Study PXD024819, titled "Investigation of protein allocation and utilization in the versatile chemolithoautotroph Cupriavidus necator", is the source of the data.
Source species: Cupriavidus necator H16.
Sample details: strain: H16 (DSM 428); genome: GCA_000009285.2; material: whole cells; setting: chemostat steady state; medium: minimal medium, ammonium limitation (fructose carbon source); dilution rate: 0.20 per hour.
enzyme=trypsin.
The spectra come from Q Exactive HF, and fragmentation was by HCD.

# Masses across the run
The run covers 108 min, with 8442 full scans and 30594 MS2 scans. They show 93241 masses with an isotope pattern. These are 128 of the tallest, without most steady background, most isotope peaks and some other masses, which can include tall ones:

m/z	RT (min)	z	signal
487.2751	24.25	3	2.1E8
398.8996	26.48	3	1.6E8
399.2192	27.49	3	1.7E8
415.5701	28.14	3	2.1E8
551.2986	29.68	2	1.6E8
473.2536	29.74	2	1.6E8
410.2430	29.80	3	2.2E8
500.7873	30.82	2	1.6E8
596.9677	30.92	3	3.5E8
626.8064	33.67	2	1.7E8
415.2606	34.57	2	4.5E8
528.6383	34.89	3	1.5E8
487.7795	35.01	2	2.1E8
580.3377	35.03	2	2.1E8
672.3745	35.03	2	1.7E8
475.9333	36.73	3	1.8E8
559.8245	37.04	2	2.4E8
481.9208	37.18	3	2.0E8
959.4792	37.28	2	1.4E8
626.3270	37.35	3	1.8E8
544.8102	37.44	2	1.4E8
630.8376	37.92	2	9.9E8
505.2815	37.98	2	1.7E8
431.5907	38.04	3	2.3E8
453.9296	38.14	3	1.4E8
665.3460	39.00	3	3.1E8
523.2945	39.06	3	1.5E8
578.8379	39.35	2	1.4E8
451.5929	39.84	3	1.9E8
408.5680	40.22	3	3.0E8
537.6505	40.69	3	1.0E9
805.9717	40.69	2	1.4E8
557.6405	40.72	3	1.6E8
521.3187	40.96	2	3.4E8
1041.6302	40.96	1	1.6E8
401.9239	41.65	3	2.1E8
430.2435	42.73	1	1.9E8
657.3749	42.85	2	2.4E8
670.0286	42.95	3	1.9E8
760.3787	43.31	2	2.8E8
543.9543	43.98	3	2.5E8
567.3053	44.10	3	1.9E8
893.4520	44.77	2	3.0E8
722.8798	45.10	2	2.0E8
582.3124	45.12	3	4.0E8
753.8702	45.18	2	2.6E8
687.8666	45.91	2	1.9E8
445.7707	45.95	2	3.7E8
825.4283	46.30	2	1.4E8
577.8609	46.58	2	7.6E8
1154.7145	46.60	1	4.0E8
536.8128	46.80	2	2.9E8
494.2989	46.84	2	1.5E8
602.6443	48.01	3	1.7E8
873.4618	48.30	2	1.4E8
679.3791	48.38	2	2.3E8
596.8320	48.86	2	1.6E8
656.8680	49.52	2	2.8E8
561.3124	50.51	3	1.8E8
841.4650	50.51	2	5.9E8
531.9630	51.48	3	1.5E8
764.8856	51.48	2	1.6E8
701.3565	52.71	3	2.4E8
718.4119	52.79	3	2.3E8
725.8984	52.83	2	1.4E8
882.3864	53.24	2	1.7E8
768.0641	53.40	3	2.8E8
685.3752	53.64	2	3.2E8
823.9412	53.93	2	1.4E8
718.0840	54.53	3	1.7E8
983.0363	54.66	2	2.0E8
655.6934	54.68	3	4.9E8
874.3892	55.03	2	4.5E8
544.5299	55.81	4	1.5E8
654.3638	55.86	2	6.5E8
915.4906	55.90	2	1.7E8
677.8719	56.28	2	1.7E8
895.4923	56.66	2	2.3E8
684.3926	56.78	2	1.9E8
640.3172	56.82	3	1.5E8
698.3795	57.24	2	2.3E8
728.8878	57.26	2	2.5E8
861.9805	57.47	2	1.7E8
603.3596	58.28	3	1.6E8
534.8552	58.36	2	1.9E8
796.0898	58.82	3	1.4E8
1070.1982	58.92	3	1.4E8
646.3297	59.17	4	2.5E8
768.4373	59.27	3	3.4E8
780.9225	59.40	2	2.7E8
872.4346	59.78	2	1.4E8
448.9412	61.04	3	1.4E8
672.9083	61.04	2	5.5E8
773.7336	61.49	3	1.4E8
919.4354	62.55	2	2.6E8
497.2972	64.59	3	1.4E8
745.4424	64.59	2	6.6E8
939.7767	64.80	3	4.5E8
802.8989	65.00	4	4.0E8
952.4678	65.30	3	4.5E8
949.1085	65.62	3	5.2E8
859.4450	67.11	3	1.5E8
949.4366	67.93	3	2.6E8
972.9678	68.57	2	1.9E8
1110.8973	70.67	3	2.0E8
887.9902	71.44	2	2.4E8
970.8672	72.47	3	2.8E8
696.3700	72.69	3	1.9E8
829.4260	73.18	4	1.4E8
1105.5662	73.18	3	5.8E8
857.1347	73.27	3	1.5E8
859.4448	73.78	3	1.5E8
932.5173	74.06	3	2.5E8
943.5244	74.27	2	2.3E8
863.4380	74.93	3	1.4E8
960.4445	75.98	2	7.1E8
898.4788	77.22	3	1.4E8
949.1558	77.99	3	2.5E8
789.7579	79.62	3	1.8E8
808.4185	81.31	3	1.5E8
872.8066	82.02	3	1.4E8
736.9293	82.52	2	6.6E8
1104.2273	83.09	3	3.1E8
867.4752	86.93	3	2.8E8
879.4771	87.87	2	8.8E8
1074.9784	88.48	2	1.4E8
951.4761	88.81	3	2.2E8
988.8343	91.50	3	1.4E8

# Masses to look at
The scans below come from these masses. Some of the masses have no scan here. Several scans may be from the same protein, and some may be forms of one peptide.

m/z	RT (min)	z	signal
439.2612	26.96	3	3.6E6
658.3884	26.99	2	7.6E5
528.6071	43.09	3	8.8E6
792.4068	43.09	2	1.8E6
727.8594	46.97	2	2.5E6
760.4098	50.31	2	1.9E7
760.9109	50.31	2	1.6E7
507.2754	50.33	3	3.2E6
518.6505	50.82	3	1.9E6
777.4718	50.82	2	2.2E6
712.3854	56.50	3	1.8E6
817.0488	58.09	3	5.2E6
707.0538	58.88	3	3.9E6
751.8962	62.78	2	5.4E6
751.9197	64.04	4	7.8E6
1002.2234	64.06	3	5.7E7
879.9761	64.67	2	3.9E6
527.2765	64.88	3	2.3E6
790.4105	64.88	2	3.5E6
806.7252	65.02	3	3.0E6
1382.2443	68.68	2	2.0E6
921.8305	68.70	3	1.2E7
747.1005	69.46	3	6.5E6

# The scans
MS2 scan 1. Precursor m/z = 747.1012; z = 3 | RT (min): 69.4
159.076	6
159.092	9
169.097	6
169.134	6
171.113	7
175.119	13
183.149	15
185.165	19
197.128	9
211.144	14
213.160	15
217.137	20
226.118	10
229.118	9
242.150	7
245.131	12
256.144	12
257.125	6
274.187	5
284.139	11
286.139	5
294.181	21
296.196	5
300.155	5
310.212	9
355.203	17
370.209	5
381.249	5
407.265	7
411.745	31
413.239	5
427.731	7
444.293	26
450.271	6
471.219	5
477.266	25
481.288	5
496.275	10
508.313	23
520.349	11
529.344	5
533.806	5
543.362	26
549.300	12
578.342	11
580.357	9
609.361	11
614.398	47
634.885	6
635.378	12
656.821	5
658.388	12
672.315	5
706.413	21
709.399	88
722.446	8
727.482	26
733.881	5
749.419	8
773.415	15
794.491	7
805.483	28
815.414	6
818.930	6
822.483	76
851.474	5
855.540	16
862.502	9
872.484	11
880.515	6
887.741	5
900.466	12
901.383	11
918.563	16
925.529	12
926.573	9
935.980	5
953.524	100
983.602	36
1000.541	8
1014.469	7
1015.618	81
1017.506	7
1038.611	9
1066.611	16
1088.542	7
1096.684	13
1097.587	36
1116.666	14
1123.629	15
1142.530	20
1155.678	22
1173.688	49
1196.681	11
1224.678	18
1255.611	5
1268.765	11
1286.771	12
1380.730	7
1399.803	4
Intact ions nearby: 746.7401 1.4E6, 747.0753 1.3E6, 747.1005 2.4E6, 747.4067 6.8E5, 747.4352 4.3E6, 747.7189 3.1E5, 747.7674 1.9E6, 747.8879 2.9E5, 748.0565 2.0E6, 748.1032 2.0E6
Likeliest peptide: GRVPAVEIMIGTPLVADLIFK (99%)
Source protein: PilT/PilU family type 4a pilus ATPase (pilU, Q0K743)
Matched peaks: b9+ = 953.524, b7+ = 709.399, y9+ = 1015.618, b8+ = 822.483, y11+ = 1173.688, b8++ = 411.745, y7+ = 805.483, b9++ = 477.266, y9++ = 508.313, y11-H2O+ = 1155.678, y2+ = 294.181, y6+ = 706.413, internal-IM-CO = 217.137, internal-LV-CO = 185.165, b12+ = 1224.678, b7++ = 355.203, y8+ = 918.563, b10+ = 1066.611, b11+ = 1123.629, internal-LV = 213.160, internal-PL-CO = 183.149, internal-PL = 211.144, y10+ = 1116.666, a9+ = 925.529, y5+ = 635.378, y12+ = 1286.771, internal-IM = 245.131, y12-H2O+ = 1268.765, y4+ = 520.349, y11-H2O++ = 578.342, a12+ = 1196.681, internal-PLVADL = 609.361, internal-PLVAD = 496.275, internal-VP = 197.128, b6+ = 580.357, internal-VE = 229.118, a10+ = 1038.611, internal-PLV = 310.212, y3+ = 407.265, internal-AV = 171.113, a8+ = 794.491, internal-PA = 169.097, internal-VP-CO = 169.134, internal-GT = 159.076, y12-H2O++ = 634.885, b10++ = 533.806, internal-AVEI = 413.239, internal-VAD = 286.139, internal-AVE = 300.155, internal-PLVA = 381.249, b5+ = 481.288, b17-H2O++ = 851.474, y13-H2O+ = 1399.803

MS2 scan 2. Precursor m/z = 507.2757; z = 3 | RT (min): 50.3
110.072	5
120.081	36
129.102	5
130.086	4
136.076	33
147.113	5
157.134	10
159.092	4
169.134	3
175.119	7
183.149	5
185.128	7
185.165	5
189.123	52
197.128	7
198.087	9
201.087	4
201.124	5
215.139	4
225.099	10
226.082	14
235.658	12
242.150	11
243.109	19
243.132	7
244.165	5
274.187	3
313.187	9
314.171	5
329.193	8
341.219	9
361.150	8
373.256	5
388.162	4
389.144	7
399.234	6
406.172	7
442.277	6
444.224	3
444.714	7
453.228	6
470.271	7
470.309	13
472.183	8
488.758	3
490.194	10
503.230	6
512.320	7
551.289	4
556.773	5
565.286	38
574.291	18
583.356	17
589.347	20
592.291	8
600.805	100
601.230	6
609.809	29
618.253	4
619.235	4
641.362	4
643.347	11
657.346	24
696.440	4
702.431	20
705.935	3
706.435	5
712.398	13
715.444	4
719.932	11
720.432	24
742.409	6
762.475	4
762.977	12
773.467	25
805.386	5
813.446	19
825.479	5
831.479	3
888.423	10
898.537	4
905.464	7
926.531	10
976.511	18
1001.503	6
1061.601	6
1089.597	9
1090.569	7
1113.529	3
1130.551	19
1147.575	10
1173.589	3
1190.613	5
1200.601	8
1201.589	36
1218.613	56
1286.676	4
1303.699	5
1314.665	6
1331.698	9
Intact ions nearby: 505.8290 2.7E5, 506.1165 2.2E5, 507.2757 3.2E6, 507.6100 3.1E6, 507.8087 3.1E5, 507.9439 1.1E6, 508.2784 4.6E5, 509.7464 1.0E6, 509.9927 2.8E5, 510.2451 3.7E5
Likeliest peptide: QNYTELRIEAIVA (99%)
Source protein: Large ribosomal subunit protein bL21 (rplU, Q0K6P4)
Matched peaks: b10-H2O++ = 600.805, b10+ = 1218.613, y2+ = 189.123, b9-H2O++ = 565.286, b10-NH3+ = 1201.589, immonium Y = 136.076, b10++ = 609.809, b11-H2O++ = 657.346, b9-NH3+ = 1130.551, b2+ = 243.109, b9++ = 574.291, b2-NH3+ = 226.082, b4-NH3+ = 490.194, b7-NH3+ = 888.423, internal-AI-CO = 157.134, b9+ = 1147.575, b2-H2O+ = 225.099, b11+ = 1331.698, b10-H2O+ = 1200.601, internal-RIEA = 470.271, b3-NH3+ = 389.144, internal-ELRI = 512.320, internal-EL = 243.132, b3+ = 406.172, b7-NH3++ = 444.714, internal-AI = 185.128, b8-NH3+ = 1001.503, b7++ = 453.228, b11-NH3+ = 1314.665, internal-ELR = 399.234, a10+ = 1190.613, a11+ = 1303.699, internal-IEA = 314.171, b5-H2O+ = 618.253, b5-NH3+ = 619.235, internal-EL-CO = 215.139, internal-EA = 201.087, b3-H2O+ = 388.162, b7-H2O++ = 444.224

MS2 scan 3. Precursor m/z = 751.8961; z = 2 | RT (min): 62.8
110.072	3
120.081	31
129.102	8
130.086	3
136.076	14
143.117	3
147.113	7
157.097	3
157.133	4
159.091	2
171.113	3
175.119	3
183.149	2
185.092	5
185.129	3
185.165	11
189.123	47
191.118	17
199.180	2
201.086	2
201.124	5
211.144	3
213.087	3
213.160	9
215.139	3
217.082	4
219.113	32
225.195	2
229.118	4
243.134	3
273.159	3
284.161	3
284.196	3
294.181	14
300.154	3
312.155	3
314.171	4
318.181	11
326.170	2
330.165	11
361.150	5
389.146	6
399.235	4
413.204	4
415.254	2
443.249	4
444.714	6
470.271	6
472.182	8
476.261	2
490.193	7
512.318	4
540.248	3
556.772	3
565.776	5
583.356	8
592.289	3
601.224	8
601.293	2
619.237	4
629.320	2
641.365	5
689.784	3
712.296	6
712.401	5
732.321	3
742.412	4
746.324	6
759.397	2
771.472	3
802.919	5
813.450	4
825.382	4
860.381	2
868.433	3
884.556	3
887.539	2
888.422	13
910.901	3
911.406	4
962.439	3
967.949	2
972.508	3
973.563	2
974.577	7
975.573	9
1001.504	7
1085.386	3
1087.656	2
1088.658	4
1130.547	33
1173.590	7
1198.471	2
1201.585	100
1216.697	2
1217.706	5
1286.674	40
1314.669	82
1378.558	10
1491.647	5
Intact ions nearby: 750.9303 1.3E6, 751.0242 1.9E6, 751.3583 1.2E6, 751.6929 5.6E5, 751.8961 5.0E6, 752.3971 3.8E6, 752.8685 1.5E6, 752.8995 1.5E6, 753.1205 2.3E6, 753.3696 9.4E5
Against scan 2, this peptide measures about 17.03 Da lighter. Shared peaks include that scan's y2+. Shifted by that mass, divided by the ion's charge: that scan's b3+ to 389.146, b7++ to 444.714, b9+ to 1130.547, b9++ to 565.776, b10+ to 1201.585.
Likeliest peptide: (pyro)-QNYTELRIEAIVA (99%)
Source protein: Large ribosomal subunit protein bL21 (rplU, Q0K6P4)
Matched peaks: b10+ = 1201.585, b11+ = 1314.669, y2+ = 189.123, a11+ = 1286.674, b9+ = 1130.547, immonium Y = 136.076, b7+ = 888.422, internal-IV-CO = 185.165, internal-IV = 213.160, b4-H2O+ = 472.182, b5-H2O+ = 601.224, b8+ = 1001.504, b4+ = 490.193, a10+ = 1173.590, internal-RIEA = 470.271, b7++ = 444.714, b3+ = 389.146, b9++ = 565.776, a3+ = 361.150, internal-ELR = 399.235, internal-IEA = 314.171, b5+ = 619.237, internal-AI-CO = 157.133, internal-ELRI = 512.318, internal-EL = 243.134, y2-H2O+ = 171.113, b6+ = 732.321, internal-AI = 185.129, internal-EL-CO = 215.139, y8+ = 884.556, b10-H2O++ = 592.289, y7+ = 771.472, y3-H2O+ = 284.196, b9-H2O++ = 556.772, b10++ = 601.293, internal-EA = 201.086
Another precursor seems to contribute: FAVLTDILGDEDHLGDMDFK, 3+, precursor 751.02. Ions: y1+ = 147.113, b2+ = 219.113, y2+ = 294.181, b3+ = 318.181, y4+ = 540.248, y6+ = 712.296, y7+ = 825.382, y8+ = 962.439, y12+ = 1378.558, y13+ = 1491.647

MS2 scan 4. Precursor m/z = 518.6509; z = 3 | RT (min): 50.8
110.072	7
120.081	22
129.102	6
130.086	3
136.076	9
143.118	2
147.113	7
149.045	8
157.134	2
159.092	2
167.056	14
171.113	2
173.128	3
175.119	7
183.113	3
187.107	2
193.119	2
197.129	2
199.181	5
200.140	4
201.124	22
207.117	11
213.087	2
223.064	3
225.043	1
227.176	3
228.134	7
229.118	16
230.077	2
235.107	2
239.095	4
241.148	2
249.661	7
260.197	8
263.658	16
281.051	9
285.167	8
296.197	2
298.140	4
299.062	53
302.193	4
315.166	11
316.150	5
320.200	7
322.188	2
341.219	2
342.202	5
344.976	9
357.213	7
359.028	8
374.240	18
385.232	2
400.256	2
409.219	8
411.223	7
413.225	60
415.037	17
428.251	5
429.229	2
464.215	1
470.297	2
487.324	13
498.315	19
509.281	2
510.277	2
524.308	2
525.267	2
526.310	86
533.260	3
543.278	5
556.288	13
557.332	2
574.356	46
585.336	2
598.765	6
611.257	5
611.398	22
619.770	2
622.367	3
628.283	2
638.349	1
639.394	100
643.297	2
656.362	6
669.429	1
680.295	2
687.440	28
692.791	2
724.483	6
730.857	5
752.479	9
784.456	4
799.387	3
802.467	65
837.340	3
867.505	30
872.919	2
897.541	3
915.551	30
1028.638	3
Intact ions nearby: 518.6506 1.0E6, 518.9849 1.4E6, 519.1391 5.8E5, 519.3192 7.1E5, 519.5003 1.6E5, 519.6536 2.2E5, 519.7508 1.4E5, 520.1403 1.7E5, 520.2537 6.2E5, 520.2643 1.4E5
Likeliest peptide: RQQLLIDLSLNLK (99%)
Source protein: PilT/PilU family type 4a pilus ATPase (pilU, Q0K743)
Matched peaks: b5+ = 639.394, b4+ = 526.310, y7+ = 802.467, b3+ = 413.225, y5+ = 574.356, y8+ = 915.551, b7+ = 867.505, y6+ = 687.440, a5+ = 611.398, internal-LS = 201.124, a4+ = 498.315, y3+ = 374.240, internal-ID = 229.118, b4++ = 263.658, y4+ = 487.324, internal-SLN = 315.166, b3++ = 207.117, b6+ = 752.479, b2+ = 285.167, y2+ = 260.197, y1+ = 147.113, internal-LN = 228.134, y3-NH3+ = 357.213, b5++ = 320.200, y1-H2O+ = 129.102, a6+ = 724.483, internal-LL-CO = 199.181, internal-LSLN = 428.251, internal-DLS = 316.150, internal-LID = 342.202, internal-DLS-H2O = 298.140, y7-H2O+ = 784.456, internal-LN-CO = 200.140, y1-NH3+ = 130.086, y9+ = 1028.638, internal-LS-CO = 173.128, internal-LS-H2O = 183.113, b5-NH3+ = 622.367, y8-H2O+ = 897.541, internal-LL = 227.176, a3+ = 385.232, b4-NH3+ = 509.281, internal-LNL = 341.219, y4-NH3+ = 470.297, y5-NH3+ = 557.332, y6-H2O+ = 669.429

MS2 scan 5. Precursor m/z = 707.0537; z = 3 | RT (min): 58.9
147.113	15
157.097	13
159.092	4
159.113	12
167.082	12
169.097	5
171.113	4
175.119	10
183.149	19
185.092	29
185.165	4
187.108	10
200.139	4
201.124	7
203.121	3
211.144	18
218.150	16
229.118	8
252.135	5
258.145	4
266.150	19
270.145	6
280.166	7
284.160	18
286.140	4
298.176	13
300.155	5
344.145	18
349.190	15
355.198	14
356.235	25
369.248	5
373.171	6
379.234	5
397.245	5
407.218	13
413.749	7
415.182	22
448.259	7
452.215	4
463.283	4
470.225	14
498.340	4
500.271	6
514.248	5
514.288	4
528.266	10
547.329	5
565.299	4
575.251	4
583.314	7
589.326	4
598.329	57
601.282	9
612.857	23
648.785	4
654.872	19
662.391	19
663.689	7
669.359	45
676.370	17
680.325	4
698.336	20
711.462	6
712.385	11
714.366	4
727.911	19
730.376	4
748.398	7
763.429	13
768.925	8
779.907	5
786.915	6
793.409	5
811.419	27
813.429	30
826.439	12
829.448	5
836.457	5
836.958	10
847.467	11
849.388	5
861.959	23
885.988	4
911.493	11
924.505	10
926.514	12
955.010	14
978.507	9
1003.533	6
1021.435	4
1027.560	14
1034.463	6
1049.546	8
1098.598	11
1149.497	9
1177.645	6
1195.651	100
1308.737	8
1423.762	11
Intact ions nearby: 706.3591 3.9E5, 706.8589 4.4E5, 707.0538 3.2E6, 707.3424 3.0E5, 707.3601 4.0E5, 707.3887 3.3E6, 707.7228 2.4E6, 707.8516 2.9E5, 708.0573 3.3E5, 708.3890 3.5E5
Likeliest peptide: IPSVADLDLPATLHEVVMAK (99%)
Source protein: PilT/PilU family type 4a pilus ATPase (pilU, Q0K743)
Matched peaks: y11+ = 1195.651, y11++ = 598.329, y19+++ = 669.359, y7+ = 813.429, internal-PS = 185.092, b8+ = 811.419, y16++ = 861.959, internal-ADLD = 415.182, y12++ = 654.872, a2+ = 183.149, internal-PSV-H2O = 266.150, b2+ = 211.144, internal-PSV = 284.160, internal-DLD = 344.145, y6+ = 676.370, y2+ = 218.150, y3+ = 349.190, y1+ = 147.113, y9+ = 1027.560, internal-PSVAD = 470.225, y18++ = 955.010, internal-PSVA = 355.198, internal-PS-CO = 157.097, b3+ = 298.176, y7++ = 407.218, y15++ = 826.439, internal-PS-H2O = 167.082, internal-SV-CO = 159.113, y8+ = 926.514, y10+ = 1098.598, y17++ = 911.493, y13+ = 1423.762, y13++ = 712.385, b9+ = 924.505, internal-SV = 187.108, y14++ = 768.925, internal-DL = 229.118, y12+ = 1308.737, b6+ = 583.314, y2-NH3+ = 201.124, y4+ = 448.259, b3-H2O+ = 280.166, y19++ = 1003.533, internal-SVAD = 373.171, b15++ = 786.915, y11-H2O+ = 1177.645, internal-PAT = 270.145, b4+ = 397.245, b4-H2O+ = 379.234, internal-ADL = 300.155, a4+ = 369.248, internal-PA = 169.097, y5+ = 547.329, b8-H2O+ = 793.409, internal-PAT-H2O = 252.135, b16++ = 836.457, internal-VA = 171.113, internal-VAD = 286.140, b6-H2O+ = 565.299, y2-H2O+ = 200.139, b17++ = 885.988, y11-H2O++ = 589.326, y9++ = 514.288, internal-SVA = 258.145

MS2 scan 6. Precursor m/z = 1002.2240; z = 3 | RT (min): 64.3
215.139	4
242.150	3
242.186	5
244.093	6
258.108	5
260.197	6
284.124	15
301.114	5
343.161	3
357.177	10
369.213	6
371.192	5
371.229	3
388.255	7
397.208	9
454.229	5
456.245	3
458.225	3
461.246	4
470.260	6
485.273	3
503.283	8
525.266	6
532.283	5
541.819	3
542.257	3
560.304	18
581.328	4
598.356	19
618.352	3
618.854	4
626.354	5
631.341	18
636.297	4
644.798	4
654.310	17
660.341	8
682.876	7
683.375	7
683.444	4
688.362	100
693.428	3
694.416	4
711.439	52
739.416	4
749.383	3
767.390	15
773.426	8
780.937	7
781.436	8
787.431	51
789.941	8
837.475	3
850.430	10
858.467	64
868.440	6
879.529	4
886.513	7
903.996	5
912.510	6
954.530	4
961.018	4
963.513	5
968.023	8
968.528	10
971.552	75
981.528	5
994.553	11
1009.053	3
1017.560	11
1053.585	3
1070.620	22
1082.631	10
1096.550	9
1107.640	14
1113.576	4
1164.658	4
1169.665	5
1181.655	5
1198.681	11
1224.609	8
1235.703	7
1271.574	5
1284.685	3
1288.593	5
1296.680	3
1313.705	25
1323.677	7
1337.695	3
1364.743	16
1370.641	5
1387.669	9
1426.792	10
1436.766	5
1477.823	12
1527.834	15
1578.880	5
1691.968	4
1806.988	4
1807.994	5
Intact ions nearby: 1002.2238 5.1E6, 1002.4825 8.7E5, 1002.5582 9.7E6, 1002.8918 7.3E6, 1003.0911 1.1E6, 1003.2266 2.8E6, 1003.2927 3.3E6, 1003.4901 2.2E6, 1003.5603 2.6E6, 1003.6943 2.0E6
Likeliest peptide: LKVEQIPADIGAEITLDQVLAVGAGDQIK (99%)
Source protein: Large ribosomal subunit protein bL21 (rplU, Q0K6P4)
Matched peaks: y7+ = 688.362, y10+ = 971.552, y9+ = 858.467, b6+ = 711.439, y8+ = 787.431, y13+ = 1313.705, y11+ = 1070.620, b5+ = 598.356, y6+ = 631.341, y5+ = 560.304, b13+ = 1364.743, y15+ = 1527.834, internal-PAD = 284.124, b10+ = 1107.640, b14+ = 1477.823, b9+ = 994.553, b19++ = 1017.560, y12+ = 1198.681, y14+ = 1426.792, internal-VEQ = 357.177, b18++ iso1 = 968.528, internal-IPAD = 397.208, b15++ = 789.941, b15-H2O++ iso1 = 781.436, y4+ = 503.283, b18++ = 968.023, b13++ iso1 = 683.375, b15-H2O++ = 780.937, y3+ = 388.255, b13++ = 682.876, b12+ = 1235.703, internal-DQ = 244.093, internal-VEQI = 470.260, internal-PADIGA = 525.266, y2+ = 260.197, b17++ = 903.996, y12-NH3+ = 1181.655, b17+ iso1 = 1807.994, internal-PADIG = 454.229, b2+ = 242.186, b15+ = 1578.880, internal-EQ = 258.108, internal-GDQ = 301.114, internal-EQI = 371.192, b6-NH3+ = 694.416, y10-NH3+ = 954.530, b17+ = 1806.988, internal-IT = 215.139, b5-NH3+ = 581.328, b16+ = 1691.968, b14++ = 739.416, b11+ = 1164.658, a6+ = 683.444, b12++ iso1 = 618.854, b8+ = 879.529, internal-QI = 242.150, y4-H2O+ = 485.273, internal-DQV = 343.161, b16-H2O++ = 837.475, internal-TLDQ = 458.225, y3-NH3+ = 371.229, y11-NH3+ = 1053.585, b6-H2O+ = 693.428, b19-NH3++ = 1009.053, internal-LDQV = 456.245, y13-NH3+ = 1296.680, b12++ = 618.352

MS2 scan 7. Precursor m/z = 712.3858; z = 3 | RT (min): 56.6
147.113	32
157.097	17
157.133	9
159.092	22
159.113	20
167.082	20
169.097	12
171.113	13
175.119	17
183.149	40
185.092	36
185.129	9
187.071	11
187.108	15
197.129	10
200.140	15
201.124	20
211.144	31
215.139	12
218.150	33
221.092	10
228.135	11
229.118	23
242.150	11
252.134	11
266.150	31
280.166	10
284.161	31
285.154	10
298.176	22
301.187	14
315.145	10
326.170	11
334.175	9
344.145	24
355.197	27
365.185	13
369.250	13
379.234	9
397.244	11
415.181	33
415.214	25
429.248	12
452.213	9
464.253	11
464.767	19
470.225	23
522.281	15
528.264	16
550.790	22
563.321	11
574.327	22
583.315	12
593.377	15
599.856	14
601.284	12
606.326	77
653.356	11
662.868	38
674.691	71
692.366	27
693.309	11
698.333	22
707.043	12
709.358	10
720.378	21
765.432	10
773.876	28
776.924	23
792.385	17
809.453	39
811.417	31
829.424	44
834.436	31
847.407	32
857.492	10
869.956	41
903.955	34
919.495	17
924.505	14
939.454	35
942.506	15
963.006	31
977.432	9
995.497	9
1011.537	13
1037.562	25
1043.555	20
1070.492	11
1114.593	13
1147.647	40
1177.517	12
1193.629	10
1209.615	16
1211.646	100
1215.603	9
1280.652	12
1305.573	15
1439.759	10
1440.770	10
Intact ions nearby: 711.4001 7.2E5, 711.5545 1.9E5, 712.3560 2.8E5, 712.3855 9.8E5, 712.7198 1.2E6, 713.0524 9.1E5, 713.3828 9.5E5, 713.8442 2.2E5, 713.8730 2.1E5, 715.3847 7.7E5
Compared with scan 5, the neutral mass is about 16.00 Da heavier. Shared peaks include that scan's b2+, b3+, b4+, b8+, b9+, y1+ and y2+. Shifted by that mass: scan 5's y3+ to 365.185, y4+ to 464.253, y5+ to 563.321, y6+ to 692.366, y7+ to 829.424.
Likeliest peptide: IPSVADLDLPATLHEVVM(ox)AK (99%)
Source protein: PilT/PilU family type 4a pilus ATPase (pilU, Q0K743)
Matched peaks: y11+ = 1211.646, y11++ = 606.326, y19+++ = 674.691, y7+ = 829.424, y16++ = 869.956, a2+ = 183.149, y11-CH4SO+ = 1147.647, y12++ = 662.868, internal-PS = 185.092, y2+ = 218.150, internal-ADLD = 415.181, y1+ = 147.113, b8+ = 811.417, internal-PSV-H2O = 266.150, y18++ = 963.006, b2+ = 211.144, y15++ = 834.436, internal-PSV = 284.161, y6+ = 692.366, internal-PSVA = 355.197, y7++ = 415.214, internal-DLD = 344.145, internal-DL = 229.118, y14++ = 776.924, internal-PSVAD = 470.225, y11-CH4SO++ = 574.327, b3+ = 298.176, y13++ = 720.378, y9+ = 1043.555, internal-SV-CO = 159.113, internal-PS-H2O = 167.082, y2-NH3+ = 201.124, y17++ = 919.495, internal-PS-CO = 157.097, internal-SV = 187.108, y9++ = 522.281, y8+ = 942.506, y2-H2O+ = 200.140, y3-CH4SO+ = 301.187, b9+ = 924.505, y10+ = 1114.593, internal-VA = 171.113, a4+ = 369.250, y19++ = 1011.537, y3+ = 365.185, internal-TL = 215.139, internal-PA = 169.097, y5+ = 563.321, y4+ = 464.253, b4+ = 397.244, internal-AD = 187.071, internal-DLP = 326.170, b3-H2O+ = 280.166, y13+ iso1 = 1440.770, y13+ = 1439.759, internal-TL-H2O = 197.129, b4-H2O+ = 379.234

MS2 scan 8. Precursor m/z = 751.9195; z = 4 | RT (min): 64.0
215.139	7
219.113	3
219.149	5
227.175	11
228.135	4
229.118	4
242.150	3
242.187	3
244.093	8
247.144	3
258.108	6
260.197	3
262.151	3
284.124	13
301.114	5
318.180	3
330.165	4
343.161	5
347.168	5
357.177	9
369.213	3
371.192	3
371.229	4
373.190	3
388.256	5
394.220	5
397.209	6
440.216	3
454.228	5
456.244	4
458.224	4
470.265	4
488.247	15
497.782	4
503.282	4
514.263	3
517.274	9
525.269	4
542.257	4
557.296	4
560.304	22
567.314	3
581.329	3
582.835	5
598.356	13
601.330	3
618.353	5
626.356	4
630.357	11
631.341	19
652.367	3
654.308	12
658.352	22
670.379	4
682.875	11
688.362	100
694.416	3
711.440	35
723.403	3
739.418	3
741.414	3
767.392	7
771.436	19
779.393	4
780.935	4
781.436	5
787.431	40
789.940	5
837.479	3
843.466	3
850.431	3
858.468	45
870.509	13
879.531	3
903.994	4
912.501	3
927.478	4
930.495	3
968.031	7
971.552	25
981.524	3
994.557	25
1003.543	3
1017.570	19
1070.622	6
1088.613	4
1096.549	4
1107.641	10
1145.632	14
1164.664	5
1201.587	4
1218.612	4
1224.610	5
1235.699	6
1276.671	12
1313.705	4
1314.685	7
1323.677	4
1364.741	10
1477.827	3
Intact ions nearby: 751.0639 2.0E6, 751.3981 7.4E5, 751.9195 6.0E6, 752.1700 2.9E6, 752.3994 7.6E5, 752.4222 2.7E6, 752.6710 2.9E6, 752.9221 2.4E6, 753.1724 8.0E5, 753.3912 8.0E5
The same neutral mass as scan 6, in a different charge state and at about the same time. Recurring here: scan 6's y5+, y6+, y7+, y8+, y9+, y10+, y11+ and y13+.
Likeliest peptide: LKVEQIPADIGAEITLDQVLAVGAGDQIK (99%)
Source protein: Large ribosomal subunit protein bL21 (rplU, Q0K6P4)
Matched peaks: y7+ = 688.362, y9+ = 858.468, y8+ = 787.431, b6+ = 711.440, b9+ = 994.557, y10+ = 971.552, y5+ = 560.304, y6+ = 631.341, internal-PAD = 284.124, b5+ = 598.356, b13++ = 682.875, b10+ = 1107.641, b13+ = 1364.741, internal-VEQ = 357.177, internal-DQ = 244.093, b18++ = 968.031, internal-IT = 215.139, y11+ = 1070.622, b12+ = 1235.699, internal-EQ = 258.108, internal-IPAD = 397.209, y8++ = 394.220, b11+ = 1164.664, internal-PADIG = 454.228, b15++ = 789.940, b12++ = 618.353, b15-H2O++ iso1 = 781.436, internal-GDQ = 301.114, b11++ = 582.835, internal-DQV = 343.161, y3+ = 388.256, b17++ = 903.994, internal-TLD = 330.165, y13+ = 1313.705, y4+ = 503.282, b9++ = 497.782, y3-NH3+ = 371.229, internal-PADIGA = 525.269, b15-H2O++ = 780.935, internal-TLDQ = 458.224, internal-VEQI = 470.265, internal-VE = 229.118, internal-LDQV = 456.244, internal-QV = 228.135, internal-QI = 242.150, y2+ = 260.197, b14+ = 1477.827, b2+ = 242.187, b8+ = 879.531, b14++ = 739.418, internal-EQI = 371.192, b6-NH3+ = 694.416, b16-H2O++ = 837.479, b5-NH3+ = 581.329

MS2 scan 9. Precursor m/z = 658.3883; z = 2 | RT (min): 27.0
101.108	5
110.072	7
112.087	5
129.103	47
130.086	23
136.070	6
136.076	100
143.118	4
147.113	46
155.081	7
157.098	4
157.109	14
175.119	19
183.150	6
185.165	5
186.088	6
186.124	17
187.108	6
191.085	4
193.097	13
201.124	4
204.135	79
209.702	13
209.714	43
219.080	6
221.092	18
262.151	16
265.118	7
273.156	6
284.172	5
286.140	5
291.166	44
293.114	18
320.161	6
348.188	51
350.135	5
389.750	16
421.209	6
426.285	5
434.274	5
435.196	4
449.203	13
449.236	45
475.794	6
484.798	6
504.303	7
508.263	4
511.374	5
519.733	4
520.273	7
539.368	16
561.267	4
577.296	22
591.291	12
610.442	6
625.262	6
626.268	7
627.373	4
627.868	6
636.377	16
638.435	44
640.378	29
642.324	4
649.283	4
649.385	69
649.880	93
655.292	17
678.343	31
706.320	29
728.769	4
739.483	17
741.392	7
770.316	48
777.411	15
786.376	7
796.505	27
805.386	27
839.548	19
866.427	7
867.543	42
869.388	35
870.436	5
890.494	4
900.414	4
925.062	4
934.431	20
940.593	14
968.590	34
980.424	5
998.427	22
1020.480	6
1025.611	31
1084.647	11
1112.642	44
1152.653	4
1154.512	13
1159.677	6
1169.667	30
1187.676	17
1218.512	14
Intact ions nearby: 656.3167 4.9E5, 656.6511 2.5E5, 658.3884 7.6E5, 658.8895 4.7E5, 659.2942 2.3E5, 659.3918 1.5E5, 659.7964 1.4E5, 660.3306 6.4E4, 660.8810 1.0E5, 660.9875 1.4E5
Likeliest peptide: RGLVIVTGATGSGK (99%)
Source protein: PilT/PilU family type 4a pilus ATPase (pilU, Q0K743)
Matched peaks: parent-NH3++ = 649.880, y2+ = 204.135, parent-H2O++ = 649.385, y4+ = 348.188, y1-H2O+ = 129.103, y1+ = 147.113, y5+ = 449.236, y3+ = 291.166, b12+ = 1112.642, b6+ = 638.435, b9+ = 867.543, b10+ = 968.590, y8+ = 678.343, b11+ = 1025.611, b13+ = 1169.667, b8+ = 796.505, y1-NH3+ = 130.086, y7+ = 577.296, a9+ = 839.548, y2-H2O+ = 186.124, b7+ = 739.483, b5+ = 539.368, b8-H2O++ = 389.750, y9+ = 777.411, a10+ = 940.593, y12-H2O+ = 1084.647, b11-H2O++ = 504.303, y6+ = 520.273, y2-NH3+ = 187.108, a6+ = 610.442, y13+ = 1159.677, b10-H2O++ = 475.794, y3-H2O+ = 273.156, b10++ = 484.798, b9++ = 434.274, a5+ = 511.374, immonium K = 101.108, immonium R-NH3 = 112.087, b4+ = 426.285, internal-VT = 201.124, y10+ = 890.494

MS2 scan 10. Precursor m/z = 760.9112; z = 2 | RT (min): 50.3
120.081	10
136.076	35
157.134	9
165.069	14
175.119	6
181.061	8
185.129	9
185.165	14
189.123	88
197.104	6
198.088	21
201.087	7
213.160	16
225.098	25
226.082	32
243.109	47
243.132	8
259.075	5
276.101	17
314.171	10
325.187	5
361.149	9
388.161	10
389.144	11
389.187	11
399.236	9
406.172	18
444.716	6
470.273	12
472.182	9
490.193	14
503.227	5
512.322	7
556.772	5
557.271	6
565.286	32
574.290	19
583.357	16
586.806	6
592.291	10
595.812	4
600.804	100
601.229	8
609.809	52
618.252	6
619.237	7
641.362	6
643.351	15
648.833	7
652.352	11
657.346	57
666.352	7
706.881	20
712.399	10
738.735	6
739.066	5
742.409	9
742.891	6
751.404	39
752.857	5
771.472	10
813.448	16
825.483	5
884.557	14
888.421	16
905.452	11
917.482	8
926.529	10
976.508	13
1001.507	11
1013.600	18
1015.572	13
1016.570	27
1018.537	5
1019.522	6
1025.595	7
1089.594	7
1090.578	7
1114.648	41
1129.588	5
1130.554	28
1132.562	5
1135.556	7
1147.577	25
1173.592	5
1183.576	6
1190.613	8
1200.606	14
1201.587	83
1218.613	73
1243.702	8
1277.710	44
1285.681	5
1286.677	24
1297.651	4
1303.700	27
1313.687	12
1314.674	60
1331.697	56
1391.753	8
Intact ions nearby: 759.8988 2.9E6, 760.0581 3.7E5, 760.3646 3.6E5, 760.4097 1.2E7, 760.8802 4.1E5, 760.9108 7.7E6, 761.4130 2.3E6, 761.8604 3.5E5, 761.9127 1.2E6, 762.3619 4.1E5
Likeliest peptide: QNYTELRIEAIVA isolated at M+1 (99%)
Source protein: Large ribosomal subunit protein bL21 (rplU, Q0K6P4)
Matched peaks: b10-H2O++ = 600.804, y2+ = 189.123, b10-NH3+ = 1201.587, b10+ = 1218.613, b11-NH3+ = 1314.674, b11-H2O++ = 657.346, b11+ = 1331.697, b10++ = 609.809, b2+ = 243.109, y11+ = 1277.710, y10+ = 1114.648, parent-H2O++ = 751.404, immonium Y = 136.076, b9-H2O++ = 565.286, b2-NH3+ = 226.082, b9-NH3+ = 1130.554, a11+ = 1303.700, b2-H2O+ = 225.098, b9+ = 1147.577, b12-H2O++ = 706.881, b9++ = 574.290, y9+ = 1013.600, b3+ = 406.172, b7-NH3+ = 888.421, internal-IV = 213.160, internal-IV-CO = 185.165, y8+ = 884.557, b10-H2O+ = 1200.606, b4-NH3+ = 490.193, internal-RIEA = 470.273, b11-H2O+ = 1313.687, b7+ = 905.452, b3-NH3+ = 389.144, b8-NH3+ = 1001.507, y7+ = 771.472, internal-IEA = 314.171, b3-H2O+ = 388.161, internal-AI = 185.129, internal-AI-CO = 157.134, internal-ELR = 399.236, a10+ = 1190.613, internal-EL = 243.132, y12+ = 1391.753, internal-ELRI = 512.322, b5-NH3+ = 619.237, internal-EA = 201.087, b11++ = 666.352, b7-NH3++ = 444.716, b5-H2O+ = 618.252, b8+ = 1018.537

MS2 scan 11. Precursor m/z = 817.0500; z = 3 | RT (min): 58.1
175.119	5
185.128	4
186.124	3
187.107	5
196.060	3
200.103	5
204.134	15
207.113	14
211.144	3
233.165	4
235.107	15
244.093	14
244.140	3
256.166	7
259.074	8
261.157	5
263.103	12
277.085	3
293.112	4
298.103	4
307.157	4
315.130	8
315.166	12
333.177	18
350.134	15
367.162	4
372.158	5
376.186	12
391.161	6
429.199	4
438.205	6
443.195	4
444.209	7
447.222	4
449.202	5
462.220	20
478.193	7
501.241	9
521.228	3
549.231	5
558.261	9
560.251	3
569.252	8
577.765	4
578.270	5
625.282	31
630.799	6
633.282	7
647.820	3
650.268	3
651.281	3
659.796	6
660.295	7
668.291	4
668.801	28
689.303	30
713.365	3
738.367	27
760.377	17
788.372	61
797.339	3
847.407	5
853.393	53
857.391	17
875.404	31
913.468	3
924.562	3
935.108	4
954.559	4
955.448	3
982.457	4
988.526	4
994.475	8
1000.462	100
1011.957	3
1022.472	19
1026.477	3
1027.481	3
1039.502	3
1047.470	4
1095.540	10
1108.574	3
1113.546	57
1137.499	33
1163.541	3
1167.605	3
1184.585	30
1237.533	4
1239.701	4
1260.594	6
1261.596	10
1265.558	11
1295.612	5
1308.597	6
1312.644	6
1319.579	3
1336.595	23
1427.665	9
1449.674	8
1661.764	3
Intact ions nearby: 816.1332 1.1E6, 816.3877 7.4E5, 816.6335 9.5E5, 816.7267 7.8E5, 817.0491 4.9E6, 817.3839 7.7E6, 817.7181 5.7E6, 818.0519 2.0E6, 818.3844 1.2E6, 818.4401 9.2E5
Likeliest peptide: SREQGMVSFDQALFDLYEEGK (99%)
Source protein: PilT/PilU family type 4a pilus ATPase (pilU, Q0K743)
Matched peaks: y8+ = 1000.462, b7+ = 788.372, y9+ = 1113.546, y7+ = 853.393, b10+ = 1137.499, b8+ = 875.404, y5+ = 625.282, y10+ = 1184.585, b6+ = 689.303, b12++ = 668.801, y6+ = 738.367, b12+ = 1336.595, y4+ = 462.220, b9+ = 1022.472, y3+ = 333.177, b8-H2O+ = 857.391, a7+ = 760.377, internal-SFD = 350.134, internal-SF = 235.107, y2+ = 204.134, internal-DQ = 244.093, internal-SF-CO = 207.113, internal-FD = 263.103, internal-LFD = 376.186, y3-H2O+ = 315.166, b11+ = 1265.558, y9-H2O+ = 1095.540, b5+ = 558.261, b4+ = 501.241, y12+ = 1427.665, a9+ = 994.475, b13+ = 1449.674, b10++ = 569.252, internal-EQG = 315.130, y4-H2O+ = 444.209, internal-SFDQ = 478.193, b11++ = 633.282, b12-H2O++ iso1 = 660.295, internal-FDQ = 391.161, a12+ = 1308.597, b8++ = 438.205, b12-H2O++ = 659.796, y11+ = 1312.644, y11-NH3+ = 1295.612, a8+ = 847.407, internal-QA = 200.103, internal-VSFD = 449.202, y2-NH3+ = 187.107, y8-H2O+ = 982.457, b8-H2O++ = 429.199, internal-YE = 293.112, internal-AL = 185.128, internal-ALFD = 447.222, y11-H2O++ = 647.820, b2+ = 244.140, y2-H2O+ = 186.124, b10-H2O++ = 560.251, y14+ = 1661.764, internal-DLYE = 521.228, b12-NH3+ = 1319.579

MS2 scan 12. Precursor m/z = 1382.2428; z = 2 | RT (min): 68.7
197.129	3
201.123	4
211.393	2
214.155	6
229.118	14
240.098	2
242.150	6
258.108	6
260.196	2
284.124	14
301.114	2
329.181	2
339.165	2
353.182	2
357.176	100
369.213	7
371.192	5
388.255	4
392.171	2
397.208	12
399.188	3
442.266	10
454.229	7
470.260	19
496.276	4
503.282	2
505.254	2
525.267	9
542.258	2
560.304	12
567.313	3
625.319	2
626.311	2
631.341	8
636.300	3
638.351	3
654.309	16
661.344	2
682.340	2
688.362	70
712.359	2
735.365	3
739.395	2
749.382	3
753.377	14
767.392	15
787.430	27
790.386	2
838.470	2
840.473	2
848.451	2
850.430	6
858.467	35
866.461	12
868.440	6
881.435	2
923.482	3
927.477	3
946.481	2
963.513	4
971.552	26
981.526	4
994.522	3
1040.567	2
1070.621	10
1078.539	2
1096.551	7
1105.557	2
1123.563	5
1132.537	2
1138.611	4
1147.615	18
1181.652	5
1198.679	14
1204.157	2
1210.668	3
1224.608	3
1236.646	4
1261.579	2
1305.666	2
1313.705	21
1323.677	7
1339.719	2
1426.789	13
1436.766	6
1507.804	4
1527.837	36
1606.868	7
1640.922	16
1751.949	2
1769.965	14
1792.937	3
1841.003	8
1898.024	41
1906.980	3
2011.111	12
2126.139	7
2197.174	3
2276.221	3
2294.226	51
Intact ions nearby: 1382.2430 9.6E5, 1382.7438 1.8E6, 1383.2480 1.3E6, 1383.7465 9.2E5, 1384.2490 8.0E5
Against scan 8, the neutral mass is about 241.18 Da lighter. Recurring here: scan 8's y5+, y6+, y7+, y8+, y9+, y10+, y11+ and y13+. Shifted by that mass: that scan's b5+ to 357.176 (b3+ here), b6+ to 470.260 (b4+ here), b8+ to 638.351 (b6+ here), b9+ to 753.377 (b7+ here), b10+ to 866.461 (b8+ here).
Likeliest peptide: VEQIPADIGAEITLDQVLAVGAGDQIK (99%)
Source protein: Large ribosomal subunit protein bL21 (rplU, Q0K6P4)
Matched peaks: b3+ = 357.176, y7+ = 688.362, y23+ = 2294.226, y19+ = 1898.024, y15+ = 1527.837, y9+ = 858.467, y8+ = 787.430, y10+ = 971.552, y13+ = 1313.705, b4+ = 470.260, y23++ = 1147.615, y16+ = 1640.922, y12+ = 1198.679, internal-PAD = 284.124, y17+ = 1769.965, b7+ = 753.377, b2+ = 229.118, y14+ = 1426.789, b8+ = 866.461, internal-IPAD = 397.208, y5+ = 560.304, y20+ = 2011.111, a4+ = 442.266, y11+ = 1070.621, internal-PADIGA = 525.267, y18+ = 1841.003, y6+ = 631.341, y21+ = 2126.139, internal-PADIG = 454.229, internal-QI-CO = 214.155, internal-QI = 242.150, internal-EQ = 258.108, b11+ = 1123.563, internal-EQI = 371.192, y12-NH3+ = 1181.652, y3+ = 388.255, a2+ = 201.123, b12+ = 1236.646, y23-H2O++ = 1138.611, b10+ = 994.522, b6+ = 638.351, b7-H2O+ = 735.365, y22+ = 2197.174, b9+ = 923.482, b5+ = 567.313, b17+ = 1792.937, y23-H2O+ = 2276.221, y4+ = 503.282, internal-GDQ = 301.114, y24++ = 1204.157, a3+ = 329.181, a8+ = 838.470, b8-H2O+ = 848.451, internal-EQI-H2O = 353.182, y17-H2O+ = 1751.949, y2+ = 260.196, b11-H2O+ = 1105.557, b3-H2O+ = 339.165, internal-EQ-H2O = 240.098

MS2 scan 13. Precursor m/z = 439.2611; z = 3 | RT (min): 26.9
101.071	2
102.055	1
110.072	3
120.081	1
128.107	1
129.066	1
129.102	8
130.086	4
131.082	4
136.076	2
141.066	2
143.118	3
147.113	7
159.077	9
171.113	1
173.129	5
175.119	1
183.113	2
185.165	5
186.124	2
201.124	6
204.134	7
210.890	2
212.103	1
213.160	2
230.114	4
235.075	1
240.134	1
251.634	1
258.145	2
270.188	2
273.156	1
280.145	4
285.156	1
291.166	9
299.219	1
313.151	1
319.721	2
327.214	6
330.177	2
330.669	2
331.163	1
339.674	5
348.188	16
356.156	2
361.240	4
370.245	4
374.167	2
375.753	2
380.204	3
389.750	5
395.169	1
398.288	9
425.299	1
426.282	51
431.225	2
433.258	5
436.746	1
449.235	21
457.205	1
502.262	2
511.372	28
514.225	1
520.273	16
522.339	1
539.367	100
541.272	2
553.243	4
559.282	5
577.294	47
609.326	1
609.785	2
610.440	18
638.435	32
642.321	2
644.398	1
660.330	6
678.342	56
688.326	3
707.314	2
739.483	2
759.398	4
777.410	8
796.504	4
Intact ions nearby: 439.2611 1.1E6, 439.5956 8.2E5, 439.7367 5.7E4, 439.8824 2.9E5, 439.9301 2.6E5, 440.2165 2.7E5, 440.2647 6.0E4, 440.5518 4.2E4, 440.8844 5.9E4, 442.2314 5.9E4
The same neutral mass as scan 9, at another charge and at about the same time. Shared peaks include that scan's y2+, y3+, y4+, y5+, y6+, y7+, y8+ and y9+.
Likeliest peptide: RGLVIVTGATGSGK (99%)
Source protein: PilT/PilU family type 4a pilus ATPase (pilU, Q0K743)
Matched peaks: b5+ = 539.367, y8+ = 678.342, b4+ = 426.282, y7+ = 577.294, b6+ = 638.435, a5+ = 511.372, y5+ = 449.235, a6+ = 610.440, y6+ = 520.273, y4+ = 348.188, internal-TG = 159.077, a4+ = 398.288, y3+ = 291.166, y9+ = 777.410, y1-H2O+ = 129.102, y2+ = 204.134, y1+ = 147.113, y8-H2O+ = 660.330, b3+ = 327.214, internal-VT = 201.124, internal-VT-CO = 173.129, parent-H2O+++ = 433.258, y8++ = 339.674, internal-LV-CO = 185.165, y7-H2O+ = 559.282, b8-H2O++ = 389.750, y9-H2O+ = 759.398, internal-TGA = 230.114, b7-H2O++ = 361.240, y7-H2O++ = 280.145, b7++ = 370.245, internal-TG-CO = 131.082, y1-NH3+ = 130.086, b8+ = 796.504, internal-GL-CO = 143.118, y9-H2O++ = 380.204, y4-H2O+ = 330.177, y5-H2O+ = 431.225, b7+ = 739.483, b6++ = 319.721, internal-VT-H2O = 183.113, y8-H2O++ = 330.669, internal-GA-CO = 101.071, y2-H2O+ = 186.124, internal-VTG = 258.145, y6-H2O+ = 502.262, b5++ = 270.188, internal-TG-H2O = 141.066, internal-LV = 213.160, y3-H2O+ = 273.156, internal-VTG-H2O = 240.134, y6-H2O++ = 251.634, internal-GL = 171.113, internal-TGA-H2O = 212.103, y10-H2O++ = 436.746, internal-GA = 129.066, a3+ = 299.219, b5-NH3+ = 522.339, y4-NH3+ = 331.163

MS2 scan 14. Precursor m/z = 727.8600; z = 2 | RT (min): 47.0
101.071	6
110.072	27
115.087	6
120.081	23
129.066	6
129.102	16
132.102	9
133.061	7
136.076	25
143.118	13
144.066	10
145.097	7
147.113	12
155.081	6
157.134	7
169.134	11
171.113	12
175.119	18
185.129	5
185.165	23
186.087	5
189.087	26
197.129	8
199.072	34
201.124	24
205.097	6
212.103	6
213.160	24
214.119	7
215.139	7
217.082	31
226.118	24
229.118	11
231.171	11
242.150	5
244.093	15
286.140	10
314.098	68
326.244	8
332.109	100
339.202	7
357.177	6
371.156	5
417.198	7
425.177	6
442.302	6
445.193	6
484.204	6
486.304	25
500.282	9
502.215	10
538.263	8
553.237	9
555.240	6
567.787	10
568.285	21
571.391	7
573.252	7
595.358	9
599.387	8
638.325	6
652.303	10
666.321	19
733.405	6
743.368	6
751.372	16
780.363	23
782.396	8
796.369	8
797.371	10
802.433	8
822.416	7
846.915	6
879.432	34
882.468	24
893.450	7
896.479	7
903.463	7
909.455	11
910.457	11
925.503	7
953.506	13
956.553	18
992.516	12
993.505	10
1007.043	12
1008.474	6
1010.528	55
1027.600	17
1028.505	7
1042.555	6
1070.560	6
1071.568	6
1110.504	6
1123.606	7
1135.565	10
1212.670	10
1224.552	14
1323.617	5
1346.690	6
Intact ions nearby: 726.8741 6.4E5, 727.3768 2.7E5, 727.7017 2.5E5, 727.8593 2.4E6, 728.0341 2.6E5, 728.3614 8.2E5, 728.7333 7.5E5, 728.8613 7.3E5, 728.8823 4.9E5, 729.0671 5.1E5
Likeliest peptide: DTDLGAGTEHLNVI (99%)
Source protein: PilT/PilU family type 4a pilus ATPase (pilU, Q0K743)
Matched peaks: b3+ = 332.109, b3-H2O+ = 314.098, y10+ = 1010.528, b2-H2O+ = 199.072, b2+ = 217.082, immonium H = 110.072, a2+ = 189.087, y2-H2O+ = 213.160, y8+ = 882.468, b12+ = 1224.552, y9+ = 953.506, y10-H2O+ = 992.516, y2+ = 231.171, internal-DLG = 286.140, y10-NH3+ = 993.505, b5+ = 502.215, y1+ = 132.102, y5+ = 595.358, y11+ = 1123.606, a4+ = 417.198, b6+ = 573.252, b5-H2O+ = 484.204, internal-GTEH = 425.177, b6-H2O+ = 555.240, b4+ = 445.193, b11+ = 1110.504, internal-DLGA = 357.177, internal-LGA = 242.150, b13+ = 1323.617, internal-GAG = 186.087

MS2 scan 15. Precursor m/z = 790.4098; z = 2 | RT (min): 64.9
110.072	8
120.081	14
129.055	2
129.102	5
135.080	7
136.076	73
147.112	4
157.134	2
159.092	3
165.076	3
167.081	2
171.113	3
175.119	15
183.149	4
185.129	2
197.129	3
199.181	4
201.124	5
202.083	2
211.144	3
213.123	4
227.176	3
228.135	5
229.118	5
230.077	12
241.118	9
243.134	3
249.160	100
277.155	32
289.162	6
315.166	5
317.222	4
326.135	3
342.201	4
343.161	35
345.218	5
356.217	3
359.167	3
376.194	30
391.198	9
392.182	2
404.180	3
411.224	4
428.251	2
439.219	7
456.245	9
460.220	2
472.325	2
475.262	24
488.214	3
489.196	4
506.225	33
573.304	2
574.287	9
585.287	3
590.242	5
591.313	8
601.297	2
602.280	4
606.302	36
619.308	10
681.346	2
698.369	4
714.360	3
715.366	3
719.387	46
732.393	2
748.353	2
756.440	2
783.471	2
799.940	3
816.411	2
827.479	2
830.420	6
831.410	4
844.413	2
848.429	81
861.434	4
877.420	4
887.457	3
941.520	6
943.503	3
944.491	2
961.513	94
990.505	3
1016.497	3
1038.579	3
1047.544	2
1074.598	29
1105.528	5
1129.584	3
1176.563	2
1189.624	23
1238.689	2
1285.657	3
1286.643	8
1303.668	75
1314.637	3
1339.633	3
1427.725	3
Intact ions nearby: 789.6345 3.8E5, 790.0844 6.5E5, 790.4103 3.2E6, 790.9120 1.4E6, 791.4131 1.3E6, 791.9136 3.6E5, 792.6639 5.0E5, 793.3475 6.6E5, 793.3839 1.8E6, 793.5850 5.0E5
Likeliest peptide: YINDLLELMVSNR (99%)
Source protein: PilT/PilU family type 4a pilus ATPase (pilU, Q0K743)
Matched peaks: a2+ = 249.160, y8+ = 961.513, y7+ = 848.429, y11+ = 1303.668, immonium Y = 136.076, y6+ = 719.387, y5+ = 606.302, internal-IND = 343.161, b4+ = 506.225, b2+ = 277.155, y3+ = 376.194, y9+ = 1074.598, y4+ = 475.262, y10+ = 1189.624, y1+ = 175.119, internal-ND = 230.077, b5+ = 619.308, b3+ = 391.198, internal-INDL = 456.245, a5+ = 591.313, y11-NH3+ = 1286.643, y2+ = 289.162, y7-H2O+ = 830.420, internal-DL-CO = 201.124, internal-DL = 229.118, internal-IN = 228.135, b5-NH3+ = 602.280, b4-NH3+ = 489.196, internal-DLL = 342.201, y7-NH3+ = 831.410, internal-LL-CO = 199.181, b7+ = 861.434, b6-NH3+ = 715.366, internal-LL = 227.176, y3-NH3+ = 359.167, y11-H2O+ = 1285.657, internal-LE = 243.134, y8-H2O+ = 943.503, internal-LLE = 356.217, b4-H2O+ = 488.214, b6+ = 732.393, internal-SN = 202.083, y8-NH3+ = 944.491, b7-NH3+ = 844.413, b5-H2O+ = 601.297

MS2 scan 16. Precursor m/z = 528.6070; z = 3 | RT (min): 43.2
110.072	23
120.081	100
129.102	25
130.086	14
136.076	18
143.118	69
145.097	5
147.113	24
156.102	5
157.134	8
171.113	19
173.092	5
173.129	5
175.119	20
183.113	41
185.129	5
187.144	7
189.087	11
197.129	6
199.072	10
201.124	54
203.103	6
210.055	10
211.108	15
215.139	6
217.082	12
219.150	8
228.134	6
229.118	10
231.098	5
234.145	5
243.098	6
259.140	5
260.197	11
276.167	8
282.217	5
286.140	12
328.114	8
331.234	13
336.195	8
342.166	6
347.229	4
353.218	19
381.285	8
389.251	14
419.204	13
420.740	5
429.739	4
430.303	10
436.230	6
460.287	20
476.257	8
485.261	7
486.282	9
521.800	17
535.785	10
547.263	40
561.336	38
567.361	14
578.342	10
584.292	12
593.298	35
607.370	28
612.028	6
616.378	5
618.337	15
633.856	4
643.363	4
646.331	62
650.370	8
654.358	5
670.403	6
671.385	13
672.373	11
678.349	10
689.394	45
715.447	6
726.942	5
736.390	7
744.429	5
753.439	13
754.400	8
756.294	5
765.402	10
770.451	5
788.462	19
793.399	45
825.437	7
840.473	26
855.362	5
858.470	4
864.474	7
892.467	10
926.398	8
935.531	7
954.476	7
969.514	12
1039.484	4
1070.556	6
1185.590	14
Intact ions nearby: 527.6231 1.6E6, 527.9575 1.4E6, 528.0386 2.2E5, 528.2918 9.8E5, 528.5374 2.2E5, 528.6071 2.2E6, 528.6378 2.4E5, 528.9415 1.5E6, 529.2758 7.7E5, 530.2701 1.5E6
Likeliest peptide: EVGIDTESWHVALK (99%)
Source protein: PilT/PilU family type 4a pilus ATPase (pilU, Q0K743)
Matched peaks: a2+ = 201.124, y10++ = 593.298, y7+ = 840.473, y1-H2O+ = 129.102, y1+ = 147.113, immonium H = 110.072, b2-H2O+ = 211.108, y5+ = 567.361, y1-NH3+ = 130.086, y10+ = 1185.590, y3+ = 331.234, y6+ = 753.439, y8+ = 969.514, b3+ = 286.140, y10-H2O++ = 584.292, y2+ = 260.197, y9++ = 535.785, y12++ = 678.349, b2+ = 229.118, y4+ = 430.303, y8-H2O++ = 476.257, y8++ = 485.261, y9+ = 1070.556, y7++ = 420.740
Another precursor seems to contribute: RFDQVFVQTALTR, 3+, precursor 527.62. Ions: y1+ = 175.119, y2+ = 276.167, y3+ = 389.251, b3+ = 419.204, y4+ = 460.287, b4+ = 547.263, y5+ = 561.336, b5+ = 646.331, y6+ = 689.394, y7+ = 788.462, b6+ = 793.399, b7+ = 892.467, y8+ = 935.531

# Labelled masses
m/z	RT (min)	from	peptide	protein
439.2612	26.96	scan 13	RGLVIVTGATGSGK	pilU
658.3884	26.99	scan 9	RGLVIVTGATGSGK	pilU
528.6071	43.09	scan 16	EVGIDTESWHVALK	pilU
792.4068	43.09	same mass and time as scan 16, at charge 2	EVGIDTESWHVALK	pilU
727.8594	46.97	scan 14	DTDLGAGTEHLNVI	pilU
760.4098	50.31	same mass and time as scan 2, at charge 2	QNYTELRIEAIVA	rplU
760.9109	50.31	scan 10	QNYTELRIEAIVA isolated at M+1	rplU
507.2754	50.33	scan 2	QNYTELRIEAIVA	rplU
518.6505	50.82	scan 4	RQQLLIDLSLNLK	pilU
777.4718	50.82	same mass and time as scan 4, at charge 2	RQQLLIDLSLNLK	pilU
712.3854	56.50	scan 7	IPSVADLDLPATLHEVVM(ox)AK	pilU
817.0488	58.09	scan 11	SREQGMVSFDQALFDLYEEGK	pilU
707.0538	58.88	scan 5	IPSVADLDLPATLHEVVMAK	pilU
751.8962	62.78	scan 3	(pyro)-QNYTELRIEAIVA	rplU
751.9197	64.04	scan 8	LKVEQIPADIGAEITLDQVLAVGAGDQIK	rplU
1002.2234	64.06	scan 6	LKVEQIPADIGAEITLDQVLAVGAGDQIK	rplU
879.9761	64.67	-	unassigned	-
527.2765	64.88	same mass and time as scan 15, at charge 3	YINDLLELMVSNR	pilU
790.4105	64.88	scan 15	YINDLLELMVSNR	pilU
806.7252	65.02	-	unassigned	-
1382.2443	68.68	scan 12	VEQIPADIGAEITLDQVLAVGAGDQIK	rplU
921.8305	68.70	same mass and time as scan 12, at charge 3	VEQIPADIGAEITLDQVLAVGAGDQIK	rplU
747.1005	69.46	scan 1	GRVPAVEIMIGTPLVADLIFK	pilU

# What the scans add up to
- Scans 1, 4, 5, 7, 9, 11, 13, 14, 15 and 16: 8 peptides of PilT/PilU family type 4a pilus ATPase (pilU, Q0K743). These scans cover residues 10-22, 111-144, 185-198, 257-269, 284-304, 317-337 and 366-379 of its 379 residues.
- Scans 2, 3, 6, 8, 10 and 12: 3 peptides of Large ribosomal subunit protein bL21 (rplU, Q0K6P4). These scans cover residues 20-48 and 91-103 of its 103 residues.